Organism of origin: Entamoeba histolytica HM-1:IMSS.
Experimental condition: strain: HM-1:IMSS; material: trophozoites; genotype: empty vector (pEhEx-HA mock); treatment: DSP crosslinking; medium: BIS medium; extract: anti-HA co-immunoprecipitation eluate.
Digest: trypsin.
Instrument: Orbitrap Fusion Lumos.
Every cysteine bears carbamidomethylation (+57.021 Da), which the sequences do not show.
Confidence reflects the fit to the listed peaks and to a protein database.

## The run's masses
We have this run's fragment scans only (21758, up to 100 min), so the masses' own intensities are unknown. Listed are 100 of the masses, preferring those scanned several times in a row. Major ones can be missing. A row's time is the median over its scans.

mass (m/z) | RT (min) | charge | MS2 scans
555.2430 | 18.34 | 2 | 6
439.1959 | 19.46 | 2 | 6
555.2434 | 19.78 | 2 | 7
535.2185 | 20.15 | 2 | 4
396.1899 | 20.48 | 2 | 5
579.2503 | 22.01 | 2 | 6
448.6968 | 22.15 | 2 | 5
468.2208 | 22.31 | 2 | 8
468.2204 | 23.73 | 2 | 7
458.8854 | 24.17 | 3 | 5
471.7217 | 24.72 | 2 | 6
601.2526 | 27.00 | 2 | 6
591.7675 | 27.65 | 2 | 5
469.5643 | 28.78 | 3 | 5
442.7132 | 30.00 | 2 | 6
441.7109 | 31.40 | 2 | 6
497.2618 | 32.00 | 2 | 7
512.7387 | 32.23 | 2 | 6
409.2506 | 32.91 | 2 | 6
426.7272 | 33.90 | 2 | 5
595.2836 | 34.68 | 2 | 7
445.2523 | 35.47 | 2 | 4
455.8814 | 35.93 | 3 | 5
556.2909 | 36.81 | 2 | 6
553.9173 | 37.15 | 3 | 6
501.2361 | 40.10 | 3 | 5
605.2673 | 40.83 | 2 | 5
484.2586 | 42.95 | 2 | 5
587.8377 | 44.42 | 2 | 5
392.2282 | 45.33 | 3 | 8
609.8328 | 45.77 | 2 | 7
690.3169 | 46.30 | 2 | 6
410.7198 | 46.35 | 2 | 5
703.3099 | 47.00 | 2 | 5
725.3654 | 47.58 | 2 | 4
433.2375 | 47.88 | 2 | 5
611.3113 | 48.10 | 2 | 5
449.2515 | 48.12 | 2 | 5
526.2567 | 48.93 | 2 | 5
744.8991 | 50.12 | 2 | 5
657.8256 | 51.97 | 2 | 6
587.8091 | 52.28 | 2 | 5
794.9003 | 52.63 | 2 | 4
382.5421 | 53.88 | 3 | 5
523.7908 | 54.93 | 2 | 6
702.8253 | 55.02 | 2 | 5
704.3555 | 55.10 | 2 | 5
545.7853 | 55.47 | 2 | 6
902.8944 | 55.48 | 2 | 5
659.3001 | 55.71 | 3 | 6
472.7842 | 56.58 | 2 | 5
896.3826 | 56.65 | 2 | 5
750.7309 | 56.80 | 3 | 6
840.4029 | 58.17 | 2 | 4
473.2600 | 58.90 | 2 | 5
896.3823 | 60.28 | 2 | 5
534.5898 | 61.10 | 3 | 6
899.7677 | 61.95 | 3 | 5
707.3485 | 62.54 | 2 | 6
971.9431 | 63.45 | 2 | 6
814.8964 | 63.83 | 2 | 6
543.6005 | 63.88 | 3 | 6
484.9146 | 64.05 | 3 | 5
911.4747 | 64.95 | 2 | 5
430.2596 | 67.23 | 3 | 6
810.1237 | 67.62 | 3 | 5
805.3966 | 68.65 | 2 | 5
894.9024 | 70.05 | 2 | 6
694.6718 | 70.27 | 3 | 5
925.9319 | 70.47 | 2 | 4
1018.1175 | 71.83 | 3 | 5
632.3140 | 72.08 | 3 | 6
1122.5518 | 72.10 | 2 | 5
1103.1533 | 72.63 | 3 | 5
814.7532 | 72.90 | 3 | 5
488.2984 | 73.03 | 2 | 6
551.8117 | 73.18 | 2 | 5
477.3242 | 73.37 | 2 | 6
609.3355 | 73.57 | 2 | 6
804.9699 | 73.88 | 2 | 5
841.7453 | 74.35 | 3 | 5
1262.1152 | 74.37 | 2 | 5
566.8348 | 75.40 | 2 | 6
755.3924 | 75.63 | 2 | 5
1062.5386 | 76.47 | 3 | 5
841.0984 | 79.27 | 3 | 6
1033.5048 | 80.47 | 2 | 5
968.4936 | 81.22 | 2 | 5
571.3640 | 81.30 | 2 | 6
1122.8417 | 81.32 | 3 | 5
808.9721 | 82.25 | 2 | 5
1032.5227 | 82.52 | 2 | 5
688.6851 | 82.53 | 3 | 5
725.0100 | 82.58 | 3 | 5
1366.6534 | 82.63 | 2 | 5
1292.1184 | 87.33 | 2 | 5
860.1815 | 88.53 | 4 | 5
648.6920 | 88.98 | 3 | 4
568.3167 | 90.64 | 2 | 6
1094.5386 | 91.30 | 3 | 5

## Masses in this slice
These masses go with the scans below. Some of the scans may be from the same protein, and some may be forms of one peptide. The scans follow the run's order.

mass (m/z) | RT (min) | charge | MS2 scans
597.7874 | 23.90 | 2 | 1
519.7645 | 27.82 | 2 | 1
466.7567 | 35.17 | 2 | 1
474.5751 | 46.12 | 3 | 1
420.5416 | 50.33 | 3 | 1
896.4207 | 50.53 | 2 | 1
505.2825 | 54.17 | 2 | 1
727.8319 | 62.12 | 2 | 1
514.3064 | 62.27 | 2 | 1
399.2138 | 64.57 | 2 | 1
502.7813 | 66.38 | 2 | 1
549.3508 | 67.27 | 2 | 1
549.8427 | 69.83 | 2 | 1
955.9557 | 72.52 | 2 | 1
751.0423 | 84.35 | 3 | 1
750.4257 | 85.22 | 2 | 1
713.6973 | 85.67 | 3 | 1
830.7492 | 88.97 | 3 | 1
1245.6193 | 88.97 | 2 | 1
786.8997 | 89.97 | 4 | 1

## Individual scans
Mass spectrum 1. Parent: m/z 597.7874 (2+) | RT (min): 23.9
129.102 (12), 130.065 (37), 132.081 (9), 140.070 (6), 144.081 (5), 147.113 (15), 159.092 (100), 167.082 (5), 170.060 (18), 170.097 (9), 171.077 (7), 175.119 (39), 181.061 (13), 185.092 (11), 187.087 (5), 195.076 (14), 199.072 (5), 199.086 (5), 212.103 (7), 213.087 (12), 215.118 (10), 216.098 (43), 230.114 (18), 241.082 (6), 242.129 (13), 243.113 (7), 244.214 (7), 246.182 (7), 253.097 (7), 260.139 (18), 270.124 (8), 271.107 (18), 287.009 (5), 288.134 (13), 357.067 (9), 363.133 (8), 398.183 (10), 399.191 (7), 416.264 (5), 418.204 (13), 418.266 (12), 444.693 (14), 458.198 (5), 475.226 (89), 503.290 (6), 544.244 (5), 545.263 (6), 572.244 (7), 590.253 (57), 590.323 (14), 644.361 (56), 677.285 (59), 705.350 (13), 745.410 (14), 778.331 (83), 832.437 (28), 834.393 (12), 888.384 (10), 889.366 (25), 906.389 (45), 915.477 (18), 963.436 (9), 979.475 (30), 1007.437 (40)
Fragment assignments:
y1 147.113
y2 246.182
y4 418.266
y6 644.361
y7 745.410
y8 832.437
y9 979.475
b2 216.098
b3 363.133
y1-H2O 129.102
y9-CH4SO 915.477
y10-H2O^2 545.263
b2-NH3 199.072
ID: SQM[Oxidation]STPETAVK
Probability correct: 0.99
Next best: n/a

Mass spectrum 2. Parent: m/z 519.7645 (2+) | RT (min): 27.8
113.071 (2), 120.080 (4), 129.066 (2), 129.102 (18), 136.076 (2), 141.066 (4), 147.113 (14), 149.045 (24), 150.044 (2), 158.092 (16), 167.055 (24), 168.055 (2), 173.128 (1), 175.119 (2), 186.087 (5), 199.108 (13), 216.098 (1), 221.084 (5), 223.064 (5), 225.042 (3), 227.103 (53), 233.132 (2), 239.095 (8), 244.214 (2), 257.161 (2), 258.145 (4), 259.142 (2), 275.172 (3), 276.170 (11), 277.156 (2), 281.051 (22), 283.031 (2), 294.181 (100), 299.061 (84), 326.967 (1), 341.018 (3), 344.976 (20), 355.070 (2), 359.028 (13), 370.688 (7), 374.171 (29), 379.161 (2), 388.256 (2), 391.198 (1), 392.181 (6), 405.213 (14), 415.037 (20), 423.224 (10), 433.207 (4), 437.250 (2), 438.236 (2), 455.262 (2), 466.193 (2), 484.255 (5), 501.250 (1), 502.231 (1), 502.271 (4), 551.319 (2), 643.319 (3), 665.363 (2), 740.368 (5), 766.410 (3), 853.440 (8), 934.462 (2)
Fragment assignments:
y1 147.113
y2 275.172
y3 388.256
y4 551.319
y5 665.363
y6 766.410
y7 853.440
b2 186.087
b4 374.171
y1-H2O 129.102
y2-H2O 257.161
y2-NH3 258.145
a2 158.092
imm Y 136.076
ID: NASTNYIQK
Probability correct: 0.90
Next best: n/a

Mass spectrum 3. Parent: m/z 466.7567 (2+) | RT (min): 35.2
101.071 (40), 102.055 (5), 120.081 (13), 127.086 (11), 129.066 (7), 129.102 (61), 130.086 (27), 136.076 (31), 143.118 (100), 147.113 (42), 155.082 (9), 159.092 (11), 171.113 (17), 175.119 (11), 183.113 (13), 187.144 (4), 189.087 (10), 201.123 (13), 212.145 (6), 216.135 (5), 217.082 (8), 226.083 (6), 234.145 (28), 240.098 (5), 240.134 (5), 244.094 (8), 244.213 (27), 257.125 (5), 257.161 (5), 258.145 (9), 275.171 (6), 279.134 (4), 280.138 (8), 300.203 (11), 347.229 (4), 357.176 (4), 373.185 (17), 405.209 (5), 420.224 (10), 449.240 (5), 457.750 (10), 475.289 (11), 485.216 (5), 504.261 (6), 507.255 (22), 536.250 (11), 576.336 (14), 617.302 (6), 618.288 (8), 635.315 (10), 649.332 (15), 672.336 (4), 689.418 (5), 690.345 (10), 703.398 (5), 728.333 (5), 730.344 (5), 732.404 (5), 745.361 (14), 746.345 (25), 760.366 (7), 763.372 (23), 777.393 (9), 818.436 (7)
Fragment assignments:
y1 147.113
y2 275.171
y4 475.289
y5 576.336
y6 689.418
b2 244.094
b3 357.176
y1-H2O 129.102
y1-NH3 130.086
y2-H2O 257.161
y2-NH3 258.145
b2-H2O 226.083
a1 101.071
precursor-H2O^2 457.750
ID: QDLTSLQK
Probability correct: 0.99
Next best: n/a
Likely also present: GIQQSWSK, 2+, precursor 467.24. Ions: b2 171.113, y2 234.145, y3 420.224, y4 507.255, y5 635.315, y6 763.372

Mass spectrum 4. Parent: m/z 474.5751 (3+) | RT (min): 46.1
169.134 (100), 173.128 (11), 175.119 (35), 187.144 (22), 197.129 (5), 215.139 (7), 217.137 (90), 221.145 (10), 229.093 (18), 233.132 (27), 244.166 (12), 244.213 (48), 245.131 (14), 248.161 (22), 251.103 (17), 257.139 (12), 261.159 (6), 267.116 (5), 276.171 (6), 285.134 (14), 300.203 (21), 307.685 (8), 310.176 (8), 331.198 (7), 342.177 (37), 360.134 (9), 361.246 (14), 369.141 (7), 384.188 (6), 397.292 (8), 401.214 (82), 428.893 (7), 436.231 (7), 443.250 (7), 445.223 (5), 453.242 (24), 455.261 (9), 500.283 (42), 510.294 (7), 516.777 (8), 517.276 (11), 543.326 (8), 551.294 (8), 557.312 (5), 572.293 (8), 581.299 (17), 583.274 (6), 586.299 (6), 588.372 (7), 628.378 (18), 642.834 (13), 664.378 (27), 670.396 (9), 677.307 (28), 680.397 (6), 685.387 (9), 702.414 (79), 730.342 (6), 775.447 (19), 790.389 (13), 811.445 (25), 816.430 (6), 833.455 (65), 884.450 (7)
Fragment assignments:
y1 175.119
y3 401.214
y4 500.283
y5 628.378
y6 775.447
y8^2 516.777
y9^2 581.299
y3-NH3 384.188
y7-H2O^2 443.250
y9-H2O^2 572.293
b2-CH4SO 197.129
b5-CH4SO 583.274
b6-CH4SO 730.342
a2 233.132
precursor-CH4SO^3 453.242
ID: M[Oxidation]IEEQFKVPER
Probability correct: 0.99
Next best: n/a
Likely also present: IMNNLITK, 2+, precursor 473.77. Ions: b2 245.131, y2 248.161, y3 361.246, b5 586.299, y5 588.372, y6 702.414, y7 833.455

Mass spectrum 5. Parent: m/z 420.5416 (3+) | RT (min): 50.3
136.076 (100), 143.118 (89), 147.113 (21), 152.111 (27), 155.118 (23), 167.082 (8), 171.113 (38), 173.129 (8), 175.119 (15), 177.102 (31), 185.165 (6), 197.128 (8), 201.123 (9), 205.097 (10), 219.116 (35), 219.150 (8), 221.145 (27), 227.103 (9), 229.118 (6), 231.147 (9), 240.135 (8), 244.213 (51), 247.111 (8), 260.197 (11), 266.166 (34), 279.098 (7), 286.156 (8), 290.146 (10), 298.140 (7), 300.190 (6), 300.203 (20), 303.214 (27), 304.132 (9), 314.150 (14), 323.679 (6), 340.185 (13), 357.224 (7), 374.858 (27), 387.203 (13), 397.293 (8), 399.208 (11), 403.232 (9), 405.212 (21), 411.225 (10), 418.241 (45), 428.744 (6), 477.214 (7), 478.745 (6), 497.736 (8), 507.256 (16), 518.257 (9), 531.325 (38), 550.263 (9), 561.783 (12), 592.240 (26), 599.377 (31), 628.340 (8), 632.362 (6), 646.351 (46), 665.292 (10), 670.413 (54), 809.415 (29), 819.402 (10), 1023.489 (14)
Fragment assignments:
y1 147.113
y2 303.214
y2^2 152.111
y3 418.241
y4 531.325
y4^2 266.166
y5 646.351
y5^2 323.679
y6 809.415
y6^2 405.212
y7^2 478.745
y8^2 507.256
b2 247.111
b3 304.132
y5-H2O 628.340
b3-CH4SO 240.135
b4-CH4SO 387.203
b5-CH4SO 550.263
b6-CH4SO 665.292
a2 219.116
precursor-CH4SO^3 399.208
imm Y 136.076
ID: M[Oxidation]VGFYDLDRK
Probability correct: 0.99
Next best: n/a

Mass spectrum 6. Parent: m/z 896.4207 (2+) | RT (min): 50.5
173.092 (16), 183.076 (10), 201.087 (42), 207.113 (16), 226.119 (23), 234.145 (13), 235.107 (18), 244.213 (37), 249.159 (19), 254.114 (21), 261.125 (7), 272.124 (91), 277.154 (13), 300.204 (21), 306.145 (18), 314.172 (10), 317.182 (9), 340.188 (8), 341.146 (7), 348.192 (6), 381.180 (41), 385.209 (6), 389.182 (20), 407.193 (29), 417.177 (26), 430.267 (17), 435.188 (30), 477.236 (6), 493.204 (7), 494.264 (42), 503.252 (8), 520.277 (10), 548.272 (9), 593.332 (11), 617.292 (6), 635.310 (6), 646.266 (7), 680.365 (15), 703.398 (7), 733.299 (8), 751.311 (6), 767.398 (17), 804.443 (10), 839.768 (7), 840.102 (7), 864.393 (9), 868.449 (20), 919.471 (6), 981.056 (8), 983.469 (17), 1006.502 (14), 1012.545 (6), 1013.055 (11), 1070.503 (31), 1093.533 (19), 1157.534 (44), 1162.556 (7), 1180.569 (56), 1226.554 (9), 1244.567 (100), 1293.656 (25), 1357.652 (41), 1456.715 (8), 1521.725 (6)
Fragment assignments:
y2 234.145
y3 381.180
y4 494.264
y5 593.332
y6 680.365
y7 767.398
y8 868.449
y9 983.469
y10 1070.503
y11 1157.534
y12 1244.567
y13 1357.652
b2 201.087
b3 272.124
b4 435.188
b5 548.272
b6 635.310
y3-CH4SO 317.182
y4-CH4SO 430.267
y4-NH3 477.236
y7-CH4SO 703.398
y8-CH4SO 804.443
y9-CH4SO 919.471
y10-CH4SO 1006.502
y11-CH4SO 1093.533
y12-CH4SO 1180.569
y12-H2O 1226.554
y13-CH4SO 1293.656
y14-CH4SO 1456.715
b2-H2O 183.076
b3-H2O 254.114
b4-H2O 417.177
b6-H2O 617.292
a2 173.092
a4 407.193
a5 520.277
int(AY-CO) 207.113
int(AY) 235.107
int(YL-CO) 249.159
int(IM[Oxidation]) 261.125
int(YL) 277.154
int(AAY) 306.145
int(AYL) 348.192
ID: EAAYLSSSDTSSVIM[Oxidation]SK
Probability correct: 0.99
Next best: n/a

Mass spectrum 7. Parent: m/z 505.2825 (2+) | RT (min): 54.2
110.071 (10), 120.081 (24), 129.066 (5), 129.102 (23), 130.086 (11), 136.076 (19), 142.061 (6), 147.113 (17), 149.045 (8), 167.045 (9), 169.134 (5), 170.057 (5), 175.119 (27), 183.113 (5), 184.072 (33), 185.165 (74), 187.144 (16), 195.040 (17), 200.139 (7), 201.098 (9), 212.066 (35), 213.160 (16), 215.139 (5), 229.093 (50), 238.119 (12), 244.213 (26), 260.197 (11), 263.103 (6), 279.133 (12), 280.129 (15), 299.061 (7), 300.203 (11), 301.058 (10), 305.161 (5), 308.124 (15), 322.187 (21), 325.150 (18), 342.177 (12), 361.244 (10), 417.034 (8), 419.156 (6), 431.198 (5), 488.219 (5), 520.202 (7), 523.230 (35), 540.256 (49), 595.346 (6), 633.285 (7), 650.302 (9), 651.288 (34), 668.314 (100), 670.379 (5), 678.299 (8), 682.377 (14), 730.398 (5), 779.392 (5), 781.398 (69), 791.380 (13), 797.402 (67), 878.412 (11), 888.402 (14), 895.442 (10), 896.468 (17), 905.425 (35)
Fragment assignments:
y1 147.113
y2 260.197
y3 361.244
y5 595.346
y6 682.377
y7 797.402
y8 896.468
b2 213.160
y1-H2O 129.102
y1-NH3 130.086
y7-H2O 779.392
a2 185.165
imm F 120.081
ID: LVDSSFTLK
Probability correct: 0.99
Next best: n/a

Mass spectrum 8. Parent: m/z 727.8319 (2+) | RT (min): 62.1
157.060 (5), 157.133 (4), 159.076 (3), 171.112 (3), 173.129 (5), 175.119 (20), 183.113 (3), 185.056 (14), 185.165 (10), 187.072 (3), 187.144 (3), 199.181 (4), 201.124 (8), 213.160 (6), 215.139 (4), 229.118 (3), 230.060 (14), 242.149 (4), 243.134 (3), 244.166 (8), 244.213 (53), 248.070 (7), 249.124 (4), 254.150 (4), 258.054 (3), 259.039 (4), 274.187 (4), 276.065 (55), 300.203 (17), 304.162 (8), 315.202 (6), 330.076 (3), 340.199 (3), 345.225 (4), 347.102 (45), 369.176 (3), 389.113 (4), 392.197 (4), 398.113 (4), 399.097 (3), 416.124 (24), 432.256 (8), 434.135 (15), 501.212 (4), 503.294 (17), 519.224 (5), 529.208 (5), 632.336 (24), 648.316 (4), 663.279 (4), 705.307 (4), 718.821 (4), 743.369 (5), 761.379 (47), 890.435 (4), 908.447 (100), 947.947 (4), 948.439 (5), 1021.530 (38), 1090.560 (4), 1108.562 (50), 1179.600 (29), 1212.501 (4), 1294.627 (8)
Fragment assignments:
y1 175.119
y2 274.187
y3 345.225
y4 432.256
y5 503.294
y6 632.336
y7 761.379
y8 908.447
y9 1021.530
y10 1108.562
y11 1179.600
y12 1294.627
b2 276.065
b3 347.102
b4 434.135
y7-H2O 743.369
y8-H2O 890.435
y10-H2O 1090.560
b2-H2O 258.054
b4-H2O 416.124
b5-H2O 529.208
a2 248.070
precursor-H2O^2 718.821
int(AS) 159.076
int(AV) 171.112
int(SL-CO) 173.129
int(SL-H2O) 183.113
int(DA) 187.072
int(SL) 201.124
ID: CDASLFEEASAVR
Probability correct: 0.99
Next best: n/a

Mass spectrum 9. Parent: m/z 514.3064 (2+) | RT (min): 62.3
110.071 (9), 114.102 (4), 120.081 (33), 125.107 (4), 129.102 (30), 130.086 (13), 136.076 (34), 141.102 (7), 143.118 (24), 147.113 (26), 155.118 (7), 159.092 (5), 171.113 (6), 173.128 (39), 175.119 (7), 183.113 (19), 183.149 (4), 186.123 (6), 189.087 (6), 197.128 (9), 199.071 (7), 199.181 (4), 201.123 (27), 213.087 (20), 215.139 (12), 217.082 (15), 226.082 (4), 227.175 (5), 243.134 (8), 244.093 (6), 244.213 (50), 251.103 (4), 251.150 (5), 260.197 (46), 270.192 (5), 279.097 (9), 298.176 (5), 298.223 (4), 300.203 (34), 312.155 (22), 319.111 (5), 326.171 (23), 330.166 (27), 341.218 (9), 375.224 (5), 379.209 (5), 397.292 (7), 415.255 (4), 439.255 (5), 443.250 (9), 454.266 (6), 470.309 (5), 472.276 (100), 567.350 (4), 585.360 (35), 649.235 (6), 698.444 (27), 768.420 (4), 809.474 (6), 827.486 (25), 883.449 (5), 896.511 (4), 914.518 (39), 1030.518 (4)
Fragment assignments:
y1 147.113
y2 260.197
y3 375.224
y4 472.276
y5 585.360
y6 698.444
y7 827.486
y8 914.518
b2 201.123
b3 330.166
b4 443.250
b7 768.420
y1-H2O 129.102
y1-NH3 130.086
y4-H2O 454.266
y5-H2O 567.350
y7-H2O 809.474
y8-H2O 896.511
b2-H2O 183.113
b3-H2O 312.155
a2 173.128
a4 415.255
int(SE-CO) 189.087
int(SE-H2O) 199.071
int(IL-CO) 199.181
int(PD) 213.087
int(EI-CO) 215.139
int(SE) 217.082
int(IL) 227.175
int(EI) 243.134
int(LPD) 326.171
int(ILPD) 439.255
ID: LSEILPDIK
Probability correct: 0.99
Next best: n/a

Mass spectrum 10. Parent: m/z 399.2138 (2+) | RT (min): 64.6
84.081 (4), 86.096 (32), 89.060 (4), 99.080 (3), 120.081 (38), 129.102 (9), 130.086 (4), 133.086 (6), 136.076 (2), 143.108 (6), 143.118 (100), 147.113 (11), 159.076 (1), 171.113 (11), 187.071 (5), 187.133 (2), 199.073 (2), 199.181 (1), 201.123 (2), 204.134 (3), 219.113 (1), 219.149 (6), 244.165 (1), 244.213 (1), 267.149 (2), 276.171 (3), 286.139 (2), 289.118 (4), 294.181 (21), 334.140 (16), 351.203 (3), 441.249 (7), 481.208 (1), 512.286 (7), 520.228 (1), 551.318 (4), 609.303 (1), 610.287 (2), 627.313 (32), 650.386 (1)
Fragment assignments:
y1 147.113
y2 294.181
y3 441.249
y4 512.286
y5 627.313
b2 171.113
b3 286.139
y1-H2O 129.102
y1-NH3 130.086
y2-H2O 276.171
y5-H2O 609.303
y5-NH3 610.287
a2 143.118
int(DA-CO) 159.076
int(DA) 187.071
int(AF) 219.113
int(DAF) 334.140
int(DAFF) 481.208
imm K-NH3 84.081
imm L/I 86.096
imm F 120.081
ID: GIDAFFK
Probability correct: 0.99
Next best: n/a

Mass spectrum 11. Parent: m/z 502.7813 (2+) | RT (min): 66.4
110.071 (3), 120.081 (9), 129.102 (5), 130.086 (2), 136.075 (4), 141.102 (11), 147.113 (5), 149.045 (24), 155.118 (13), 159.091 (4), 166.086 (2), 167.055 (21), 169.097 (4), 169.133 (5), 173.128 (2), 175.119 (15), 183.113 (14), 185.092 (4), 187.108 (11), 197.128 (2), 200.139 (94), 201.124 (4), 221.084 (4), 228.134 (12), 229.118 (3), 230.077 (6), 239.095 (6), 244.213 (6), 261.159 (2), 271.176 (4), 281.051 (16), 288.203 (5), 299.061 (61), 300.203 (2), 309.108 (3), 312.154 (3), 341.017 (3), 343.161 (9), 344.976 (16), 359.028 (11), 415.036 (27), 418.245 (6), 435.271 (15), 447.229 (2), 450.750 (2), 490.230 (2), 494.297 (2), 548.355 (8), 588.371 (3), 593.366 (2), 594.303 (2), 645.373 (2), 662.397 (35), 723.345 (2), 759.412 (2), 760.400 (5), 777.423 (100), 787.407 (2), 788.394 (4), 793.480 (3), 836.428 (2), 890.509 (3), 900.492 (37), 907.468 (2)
Fragment assignments:
y1 175.119
y2 288.203
y3 435.271
y4 548.355
y5 662.397
y6 777.423
y7 890.509
b2 228.134
b3 343.161
y2-NH3 271.176
y3-NH3 418.245
y5-NH3 645.373
y6-H2O 759.412
y6-NH3 760.400
a2 200.139
int(ID-CO) 201.124
int(ID) 229.118
int(DN) 230.077
int(IF) 261.159
int(DNIF) 490.230
imm F 120.081
ID: NIDNIFLR
Probability correct: 0.99
Next best: n/a

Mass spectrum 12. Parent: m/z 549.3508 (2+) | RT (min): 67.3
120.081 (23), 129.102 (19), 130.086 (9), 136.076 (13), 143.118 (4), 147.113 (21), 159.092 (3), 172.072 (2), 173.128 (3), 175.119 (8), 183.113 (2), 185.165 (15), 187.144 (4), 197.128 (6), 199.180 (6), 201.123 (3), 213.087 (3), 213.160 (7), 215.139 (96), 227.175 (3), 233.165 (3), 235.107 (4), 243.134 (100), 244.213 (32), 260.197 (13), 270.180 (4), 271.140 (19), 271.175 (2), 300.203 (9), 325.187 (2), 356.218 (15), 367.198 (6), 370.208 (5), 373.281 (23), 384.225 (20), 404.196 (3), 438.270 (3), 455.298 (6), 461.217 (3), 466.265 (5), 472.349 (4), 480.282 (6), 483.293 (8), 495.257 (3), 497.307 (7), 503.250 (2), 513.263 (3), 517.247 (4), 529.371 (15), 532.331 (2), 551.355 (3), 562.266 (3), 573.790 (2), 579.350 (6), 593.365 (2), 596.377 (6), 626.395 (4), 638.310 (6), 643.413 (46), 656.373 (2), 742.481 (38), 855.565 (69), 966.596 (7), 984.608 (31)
Fragment assignments:
y1 147.113
y2 260.197
y3 373.281
y4 472.349
y5 529.371
y6 643.413
y7 742.481
y8 855.565
y9 984.608
b2 243.134
b3 356.218
y1-H2O 129.102
y1-NH3 130.086
y9-H2O 966.596
a2 215.139
int(NG) 172.072
int(LV-CO) 185.165
int(LL-CO) 199.180
int(LV) 213.160
int(LL) 227.175
int(GVL) 270.180
int(VNG) 271.140
int(VNGV) 370.208
int(LVNG) 384.225
ID: IELVNGVLLK
Probability correct: 0.99
Next best: n/a

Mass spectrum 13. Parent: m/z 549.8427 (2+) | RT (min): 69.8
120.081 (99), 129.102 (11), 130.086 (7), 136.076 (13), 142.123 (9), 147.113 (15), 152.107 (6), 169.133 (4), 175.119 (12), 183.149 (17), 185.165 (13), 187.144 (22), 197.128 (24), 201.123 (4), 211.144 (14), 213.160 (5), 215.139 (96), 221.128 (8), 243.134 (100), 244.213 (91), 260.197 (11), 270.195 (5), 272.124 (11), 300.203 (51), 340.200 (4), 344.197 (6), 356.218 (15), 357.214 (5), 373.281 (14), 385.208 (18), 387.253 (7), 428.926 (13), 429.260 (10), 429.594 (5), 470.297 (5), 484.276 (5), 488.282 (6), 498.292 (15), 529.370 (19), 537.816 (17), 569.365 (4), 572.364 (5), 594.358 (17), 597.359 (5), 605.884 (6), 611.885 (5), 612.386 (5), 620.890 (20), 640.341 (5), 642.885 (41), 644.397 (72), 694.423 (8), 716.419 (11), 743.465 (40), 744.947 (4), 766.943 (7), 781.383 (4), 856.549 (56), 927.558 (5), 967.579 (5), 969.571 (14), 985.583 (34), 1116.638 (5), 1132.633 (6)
Compared with scan 12, this peptide measures about 0.98 Da heavier. Shared peaks include that scan's b2, b3, y1, y2, y3 and y5. Shifted by that mass: scan 12's y6 to 644.397, y7 to 743.465, y8 to 856.549, y9 to 985.583.
Fragment assignments:
y1 147.113
y2 260.197
y3 373.281
y5 529.370
y6 644.397
y7 743.465
y8 856.549
y9 985.583
b2 243.134
b3 356.218
y1-H2O 129.102
y1-NH3 130.086
y9-H2O 967.579
a2 215.139
int(LV-CO) 185.165
int(LV) 213.160
int(VN[Deamidated]G) 272.124
int(LVN[Deamidated]G) 385.208
ID: IELVN[Deamidated]GVLLK
Probability correct: 0.99
Next best: n/a

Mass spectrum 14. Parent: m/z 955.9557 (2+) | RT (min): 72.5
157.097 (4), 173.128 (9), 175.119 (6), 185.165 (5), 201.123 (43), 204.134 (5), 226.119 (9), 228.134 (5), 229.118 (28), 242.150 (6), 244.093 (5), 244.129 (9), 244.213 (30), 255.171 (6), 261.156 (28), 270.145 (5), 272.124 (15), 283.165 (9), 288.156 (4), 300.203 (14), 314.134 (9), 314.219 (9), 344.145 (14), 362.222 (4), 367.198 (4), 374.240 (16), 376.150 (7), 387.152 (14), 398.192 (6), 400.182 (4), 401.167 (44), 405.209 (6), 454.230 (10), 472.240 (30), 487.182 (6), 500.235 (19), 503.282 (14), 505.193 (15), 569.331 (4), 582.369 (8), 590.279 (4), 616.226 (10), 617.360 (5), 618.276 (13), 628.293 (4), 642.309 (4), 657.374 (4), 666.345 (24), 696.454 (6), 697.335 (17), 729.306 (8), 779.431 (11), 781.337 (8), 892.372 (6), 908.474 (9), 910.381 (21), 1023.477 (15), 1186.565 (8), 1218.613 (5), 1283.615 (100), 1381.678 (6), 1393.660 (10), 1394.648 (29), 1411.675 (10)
Fragment assignments:
y2 204.134
y3 261.156
y4 374.240
y5 503.282
y6 666.345
y7 779.431
y8 908.474
y10 1186.565
y11 1283.615
y11^2 642.309
y12 1411.675
b2 229.118
b3 344.145
b4 401.167
b5 500.235
b6 628.293
y3-NH3 244.129
y12-H2O 1393.660
y12-NH3 1394.648
y12-H2O^2 697.335
a2 201.123
a5 472.240
int(GV) 157.097
int(QP) 226.119
int(VQ) 228.134
int(DGV) 272.124
int(PYD) 376.150
int(DGVQ) 400.182
int(PYDE) 505.193
int(PYDEI) 618.276
int(PYDEIY) 781.337
ID: DLDGVQPYDEIYEIGGK
Probability correct: 0.99
Next best: n/a

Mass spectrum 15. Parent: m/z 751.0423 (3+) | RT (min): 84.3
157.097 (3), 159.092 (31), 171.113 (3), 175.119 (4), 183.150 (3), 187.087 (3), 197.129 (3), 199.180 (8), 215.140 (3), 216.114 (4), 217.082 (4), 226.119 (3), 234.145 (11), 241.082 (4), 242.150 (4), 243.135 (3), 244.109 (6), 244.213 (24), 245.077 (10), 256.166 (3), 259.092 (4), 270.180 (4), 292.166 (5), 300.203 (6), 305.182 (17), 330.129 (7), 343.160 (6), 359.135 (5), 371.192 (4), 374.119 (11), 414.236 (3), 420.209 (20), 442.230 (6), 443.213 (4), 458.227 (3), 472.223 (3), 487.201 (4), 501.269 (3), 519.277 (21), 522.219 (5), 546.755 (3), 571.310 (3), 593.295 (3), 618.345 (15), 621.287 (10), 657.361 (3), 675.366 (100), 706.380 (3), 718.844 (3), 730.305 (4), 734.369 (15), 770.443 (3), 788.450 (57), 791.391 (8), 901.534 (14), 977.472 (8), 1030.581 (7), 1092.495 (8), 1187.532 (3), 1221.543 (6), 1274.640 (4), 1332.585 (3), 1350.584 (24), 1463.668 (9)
Fragment assignments:
y2 234.145
y3 305.182
y4 420.209
y5 519.277
y6 618.345
y7 675.366
y8 788.450
y9 901.534
y10 1030.581
y12 1274.640
b2 292.166
b4 522.219
b5 621.287
b6 734.369
b7 791.391
b8 977.472
b9 1092.495
b9^2 546.755
b10 1221.543
b11 1350.584
b12 1463.668
y5-H2O 501.269
y7-H2O 657.361
y8-H2O 770.443
y11-H2O^2 571.310
b11-H2O 1332.585
a5 593.295
a6 706.380
int(GV) 157.097
int(LG) 171.113
int(EI-CO) 215.140
int(GW-CO) 216.114
int(DE-CO) 217.082
int(EE-H2O) 241.082
int(EI) 243.135
int(GW) 244.109
int(DE) 245.077
int(GVV) 256.166
int(EE) 259.092
int(VLG) 270.180
int(DDV) 330.129
int(GWD) 359.135
int(GVVD) 371.192
int(DEE) 374.119
int(DDVL) 443.213
int(KDDV) 458.227
int(DEEI) 487.201
imm W 159.092
ID: YKDDVLGWDEEIIGVVDASK
Probability correct: 0.99
Next best: n/a

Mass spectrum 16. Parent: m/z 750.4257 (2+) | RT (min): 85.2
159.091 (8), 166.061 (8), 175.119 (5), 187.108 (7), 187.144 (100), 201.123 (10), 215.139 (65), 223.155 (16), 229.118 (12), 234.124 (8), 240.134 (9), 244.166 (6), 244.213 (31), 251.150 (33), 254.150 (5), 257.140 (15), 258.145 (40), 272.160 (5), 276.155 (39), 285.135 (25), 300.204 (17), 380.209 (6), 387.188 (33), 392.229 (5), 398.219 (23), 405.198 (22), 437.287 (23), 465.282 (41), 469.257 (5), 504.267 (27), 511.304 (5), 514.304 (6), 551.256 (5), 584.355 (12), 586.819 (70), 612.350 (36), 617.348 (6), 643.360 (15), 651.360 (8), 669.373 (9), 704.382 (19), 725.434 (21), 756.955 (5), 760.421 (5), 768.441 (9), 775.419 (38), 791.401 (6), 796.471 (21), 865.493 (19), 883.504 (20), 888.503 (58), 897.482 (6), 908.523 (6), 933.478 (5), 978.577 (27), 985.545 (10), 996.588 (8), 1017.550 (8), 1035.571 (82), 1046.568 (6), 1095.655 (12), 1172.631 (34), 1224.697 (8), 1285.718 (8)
Fragment assignments:
y2 276.155
y3 405.198
y4 504.267
y5 617.348
y6 704.382
y7 775.419
y8 888.503
y9 1035.571
y10 1172.631
y10^2 586.819
y11 1285.718
y11^2 643.360
b2 215.139
b4 465.282
b5 612.350
b6 725.434
b7 796.471
b8 883.504
b9 996.588
b10 1095.655
b11 1224.697
y2-H2O 258.145
y3-H2O 387.188
b8-H2O 865.493
b9-H2O 978.577
a2 187.144
a4 437.287
a5 584.355
int(SI) 201.123
int(LH-CO) 223.155
int(VE) 229.118
int(LH) 251.150
int(IAS-H2O) 254.150
int(HF-CO) 257.140
int(IAS) 272.160
int(HF) 285.135
int(LHF) 398.219
int(HFIA) 469.257
int(LLHF) 511.304
ID: TLLHFIASIVEEK
Probability correct: 0.99
Next best: n/a

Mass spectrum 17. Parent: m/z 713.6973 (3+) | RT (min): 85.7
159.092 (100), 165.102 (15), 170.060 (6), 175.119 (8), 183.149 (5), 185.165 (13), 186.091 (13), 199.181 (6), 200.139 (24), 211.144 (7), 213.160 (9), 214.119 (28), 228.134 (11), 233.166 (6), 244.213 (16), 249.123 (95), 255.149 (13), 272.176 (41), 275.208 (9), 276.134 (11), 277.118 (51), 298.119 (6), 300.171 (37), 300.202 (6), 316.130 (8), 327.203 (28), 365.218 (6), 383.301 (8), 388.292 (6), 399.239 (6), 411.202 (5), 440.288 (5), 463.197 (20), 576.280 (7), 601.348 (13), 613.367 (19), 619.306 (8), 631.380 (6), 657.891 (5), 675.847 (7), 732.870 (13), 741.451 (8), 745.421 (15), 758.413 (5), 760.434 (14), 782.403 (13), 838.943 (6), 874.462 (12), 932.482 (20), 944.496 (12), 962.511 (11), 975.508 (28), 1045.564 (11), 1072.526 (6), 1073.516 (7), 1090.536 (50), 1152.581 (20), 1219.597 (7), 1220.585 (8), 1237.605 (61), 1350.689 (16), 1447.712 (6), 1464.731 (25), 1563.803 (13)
Fragment assignments:
y2 275.208
y3 388.292
y5 631.380
y6 745.421
y7 874.462
y8 975.508
y9 1090.536
y10 1237.605
y10^2 619.306
y11 1350.689
y11^2 675.847
y12 1464.731
y12^2 732.870
y13 1563.803
y13^2 782.403
y14^2 838.943
b2 277.118
b3 463.197
b4 576.280
y5-H2O 613.367
y9-H2O 1072.526
y9-NH3 1073.516
y10-H2O 1219.597
y10-NH3 1220.585
y12-NH3 1447.712
a2 249.123
int(LV-CO) 185.165
int(NL-CO) 200.139
int(LV) 213.160
int(VN) 214.119
int(NL) 228.134
int(WL-CO) 272.176
int(EW-H2O) 298.119
int(WL) 300.171
int(EW) 316.130
int(LVN) 327.203
int(WLV) 399.239
int(LVNL) 440.288
imm W 159.092
ID: FEWLVNLFDTENNELKK
Probability correct: 0.99
Next best: n/a

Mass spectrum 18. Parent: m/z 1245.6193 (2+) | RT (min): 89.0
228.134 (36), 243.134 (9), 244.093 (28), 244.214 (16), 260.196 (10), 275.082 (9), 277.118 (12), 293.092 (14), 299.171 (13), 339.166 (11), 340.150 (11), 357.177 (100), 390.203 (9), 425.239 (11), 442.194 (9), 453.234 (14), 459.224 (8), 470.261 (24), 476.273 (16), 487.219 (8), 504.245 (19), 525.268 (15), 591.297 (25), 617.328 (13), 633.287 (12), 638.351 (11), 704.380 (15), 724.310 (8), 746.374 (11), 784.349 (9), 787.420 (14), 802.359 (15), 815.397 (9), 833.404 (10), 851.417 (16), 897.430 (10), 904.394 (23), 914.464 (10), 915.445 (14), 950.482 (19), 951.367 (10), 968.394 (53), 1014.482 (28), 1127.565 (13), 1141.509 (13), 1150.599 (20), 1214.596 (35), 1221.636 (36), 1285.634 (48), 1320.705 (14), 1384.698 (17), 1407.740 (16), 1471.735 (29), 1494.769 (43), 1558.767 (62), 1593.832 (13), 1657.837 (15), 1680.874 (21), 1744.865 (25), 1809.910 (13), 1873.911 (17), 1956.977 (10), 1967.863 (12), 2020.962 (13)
Fragment assignments:
y2 260.196
y4 476.273
y5 591.297
y6 704.380
y7 851.417
y8 1014.482
y9 1127.565
y10 1214.596
y11 1285.634
y12 1384.698
y13 1471.735
y14 1558.767
y15 1657.837
y16 1744.865
y17 1873.911
y18 2020.962
b2 228.134
b3 357.177
b4 470.261
b5 617.328
b6 746.374
b7 833.404
y7-CH4SO 787.420
y8-CH4SO 950.482
y10-CH4SO 1150.599
y11-CH4SO 1221.636
y12-CH4SO 1320.705
y13-CH4SO 1407.740
y14-CH4SO 1494.769
y15-CH4SO 1593.832
y16-CH4SO 1680.874
y17-CH4SO 1809.910
y18-CH4SO 1956.977
b3-H2O 339.166
b3-NH3 340.150
b4-NH3 453.234
b7-H2O 815.397
b8-H2O 914.464
b8-NH3 915.445
int(EL) 243.134
int(NE) 244.093
int(FE) 277.118
int(ELF) 390.203
int(NELF) 504.245
ID: LNELFESVSSVASLYM[Oxidation]IDSELK
Probability correct: 0.99
Next best: n/a

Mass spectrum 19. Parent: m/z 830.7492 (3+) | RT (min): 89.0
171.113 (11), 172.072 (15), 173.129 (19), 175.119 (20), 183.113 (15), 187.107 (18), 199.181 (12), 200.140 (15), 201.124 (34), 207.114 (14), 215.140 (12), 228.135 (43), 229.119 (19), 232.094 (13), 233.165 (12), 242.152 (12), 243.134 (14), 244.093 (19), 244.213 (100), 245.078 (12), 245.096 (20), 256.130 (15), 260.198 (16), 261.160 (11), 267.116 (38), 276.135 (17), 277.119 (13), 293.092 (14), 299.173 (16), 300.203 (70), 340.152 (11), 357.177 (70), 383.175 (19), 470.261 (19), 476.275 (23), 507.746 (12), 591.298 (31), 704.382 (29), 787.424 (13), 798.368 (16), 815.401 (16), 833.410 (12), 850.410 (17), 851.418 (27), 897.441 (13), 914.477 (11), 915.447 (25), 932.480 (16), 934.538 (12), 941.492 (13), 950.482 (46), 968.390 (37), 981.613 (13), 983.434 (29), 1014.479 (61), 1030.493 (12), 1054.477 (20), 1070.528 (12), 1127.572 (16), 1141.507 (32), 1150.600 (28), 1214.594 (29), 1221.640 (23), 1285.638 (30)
Same neutral mass as scan 18, at another charge and at about the same time. Shared peaks include that scan's y4, y5, y6, y7, y8, y9, y10 and y11.
Fragment assignments:
y2 260.198
y4 476.275
y5 591.298
y6 704.382
y7 851.418
y8 1014.479
y8^2 507.746
y9 1127.572
y10 1214.594
y11 1285.638
b2 228.135
b3 357.177
b4 470.261
b7 833.410
b8 932.480
y7-CH4SO 787.424
y8-CH4SO 950.482
y10-CH4SO 1150.600
y11-CH4SO 1221.640
b3-NH3 340.152
b7-H2O 815.401
b8-H2O 914.477
b8-NH3 915.447
a2 200.140
ID: LNELFESVSSVASLYM[Oxidation]IDSELK
Probability correct: 0.99
Next best: n/a
Likely also present: QAVIIGYFSDASVSAGQNSDATYK, 3+, precursor 831.40. Ions: b3 299.173, y7 798.368, y10 1054.477, y11 1141.507

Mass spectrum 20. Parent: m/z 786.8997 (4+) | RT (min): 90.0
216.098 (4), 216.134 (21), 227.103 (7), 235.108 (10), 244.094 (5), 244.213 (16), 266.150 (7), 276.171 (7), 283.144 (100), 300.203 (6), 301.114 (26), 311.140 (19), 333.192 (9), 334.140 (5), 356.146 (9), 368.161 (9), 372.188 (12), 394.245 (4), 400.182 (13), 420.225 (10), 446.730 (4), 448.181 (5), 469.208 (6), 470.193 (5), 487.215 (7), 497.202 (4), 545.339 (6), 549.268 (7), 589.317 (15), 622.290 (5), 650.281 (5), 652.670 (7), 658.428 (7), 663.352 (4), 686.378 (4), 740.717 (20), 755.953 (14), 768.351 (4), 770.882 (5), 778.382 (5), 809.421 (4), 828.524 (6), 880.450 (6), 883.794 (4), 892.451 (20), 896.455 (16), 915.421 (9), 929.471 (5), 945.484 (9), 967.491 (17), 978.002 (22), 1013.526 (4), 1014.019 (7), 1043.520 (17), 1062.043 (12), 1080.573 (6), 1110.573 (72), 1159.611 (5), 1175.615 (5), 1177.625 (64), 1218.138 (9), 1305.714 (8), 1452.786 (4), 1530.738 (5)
Fragment assignments:
y2 333.192
y3 420.225
y4 549.268
y6 809.421
y7 896.455
y8 967.491
y9 1080.573
y10 1177.625
y10^2 589.317
y11 1305.714
y12 1452.786
y15^2 929.471
y16^2 978.002
y17^2 1013.526
y18^2 1062.043
y19^2 1110.573
y19^3 740.717
y21^2 1218.138
y25^3 945.484
b2 311.140
b3 368.161
b4 497.202
y10-H2O 1159.611
a2 283.144
a4 469.208
int(EN-CO) 216.098
int(SK) 216.134
int(PE) 227.103
int(SF) 235.108
int(EN) 244.094
int(PPA) 266.150
int(FK) 276.171
int(GEN) 301.114
int(FGE) 334.140
int(PEE) 356.146
int(KPPA) 394.245
int(GENV) 400.182
int(FGEN) 448.181
int(PEEFF) 650.281
int(PEEFFK) 778.382
ID: YFGENVSKPPAPEEFFKPLASFIESWK
Probability correct: 0.99
Next best: n/a

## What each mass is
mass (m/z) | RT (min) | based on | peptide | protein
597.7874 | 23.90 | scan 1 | SQM[Oxidation]STPETAVK | Diaphanous protein, homolog 1, putative (C4LZ08)
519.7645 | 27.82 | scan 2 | NASTNYIQK | Diaphanous protein, homolog 1, putative (C4LZ08)
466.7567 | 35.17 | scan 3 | QDLTSLQK | Diaphanous protein, homolog 1, putative (C4LZ08)
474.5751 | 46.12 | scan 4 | M[Oxidation]IEEQFKVPER | Diaphanous protein, homolog 1, putative (C4LZ08)
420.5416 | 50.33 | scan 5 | M[Oxidation]VGFYDLDRK | Diaphanous protein, homolog 1, putative (C4LZ08)
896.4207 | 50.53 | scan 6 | EAAYLSSSDTSSVIM[Oxidation]SK | Diaphanous protein, homolog 1, putative (C4LZ08)
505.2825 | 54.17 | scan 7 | LVDSSFTLK | Diaphanous protein, homolog 1, putative (C4LZ08)
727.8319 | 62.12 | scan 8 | CDASLFEEASAVR | Diaphanous protein, homolog 1, putative (C4LZ08)
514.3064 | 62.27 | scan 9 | LSEILPDIK | Diaphanous protein, homolog 1, putative (C4LZ08)
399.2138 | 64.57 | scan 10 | GIDAFFK | Diaphanous protein, homolog 1, putative (C4LZ08)
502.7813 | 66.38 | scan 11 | NIDNIFLR | Diaphanous protein, homolog 1, putative (C4LZ08)
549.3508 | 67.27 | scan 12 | IELVNGVLLK | Diaphanous protein, homolog 1, putative (C4LZ08)
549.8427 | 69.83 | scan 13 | IELVN[Deamidated]GVLLK | Diaphanous protein, homolog 1, putative (C4LZ08)
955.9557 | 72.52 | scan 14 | DLDGVQPYDEIYEIGGK | Diaphanous protein, homolog 1, putative (C4LZ08)
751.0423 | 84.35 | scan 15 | YKDDVLGWDEEIIGVVDASK | Diaphanous protein, homolog 1, putative (C4LZ08)
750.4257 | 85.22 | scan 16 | TLLHFIASIVEEK | Diaphanous protein, homolog 1, putative (C4LZ08)
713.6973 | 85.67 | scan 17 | FEWLVNLFDTENNELKK | Diaphanous protein, homolog 1, putative (C4LZ08)
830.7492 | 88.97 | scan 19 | LNELFESVSSVASLYM[Oxidation]IDSELK | Diaphanous protein, homolog 1, putative (C4LZ08)
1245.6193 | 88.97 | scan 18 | LNELFESVSSVASLYM[Oxidation]IDSELK | Diaphanous protein, homolog 1, putative (C4LZ08)
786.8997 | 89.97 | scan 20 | YFGENVSKPPAPEEFFKPLASFIESWK | Diaphanous protein, homolog 1, putative (C4LZ08)

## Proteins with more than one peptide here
- Scans 1, 2, 3, 4, 5, 6, 7, 8, 9, 10, 11, 12, 13, 14, 15, 16, 17, 18, 19 and 20: 18 peptides of Diaphanous protein, homolog 1, putative (EHI_118260, C4LZ08). These scans cover residues 143-153, 155-163, 174-182, 188-194, 259-268, 305-321, 333-340, 434-450, 460-486, 490-511, 571-578, 780-790, 838-850, 912-920, 980-1012 and 1082-1108 of its 1176 residues.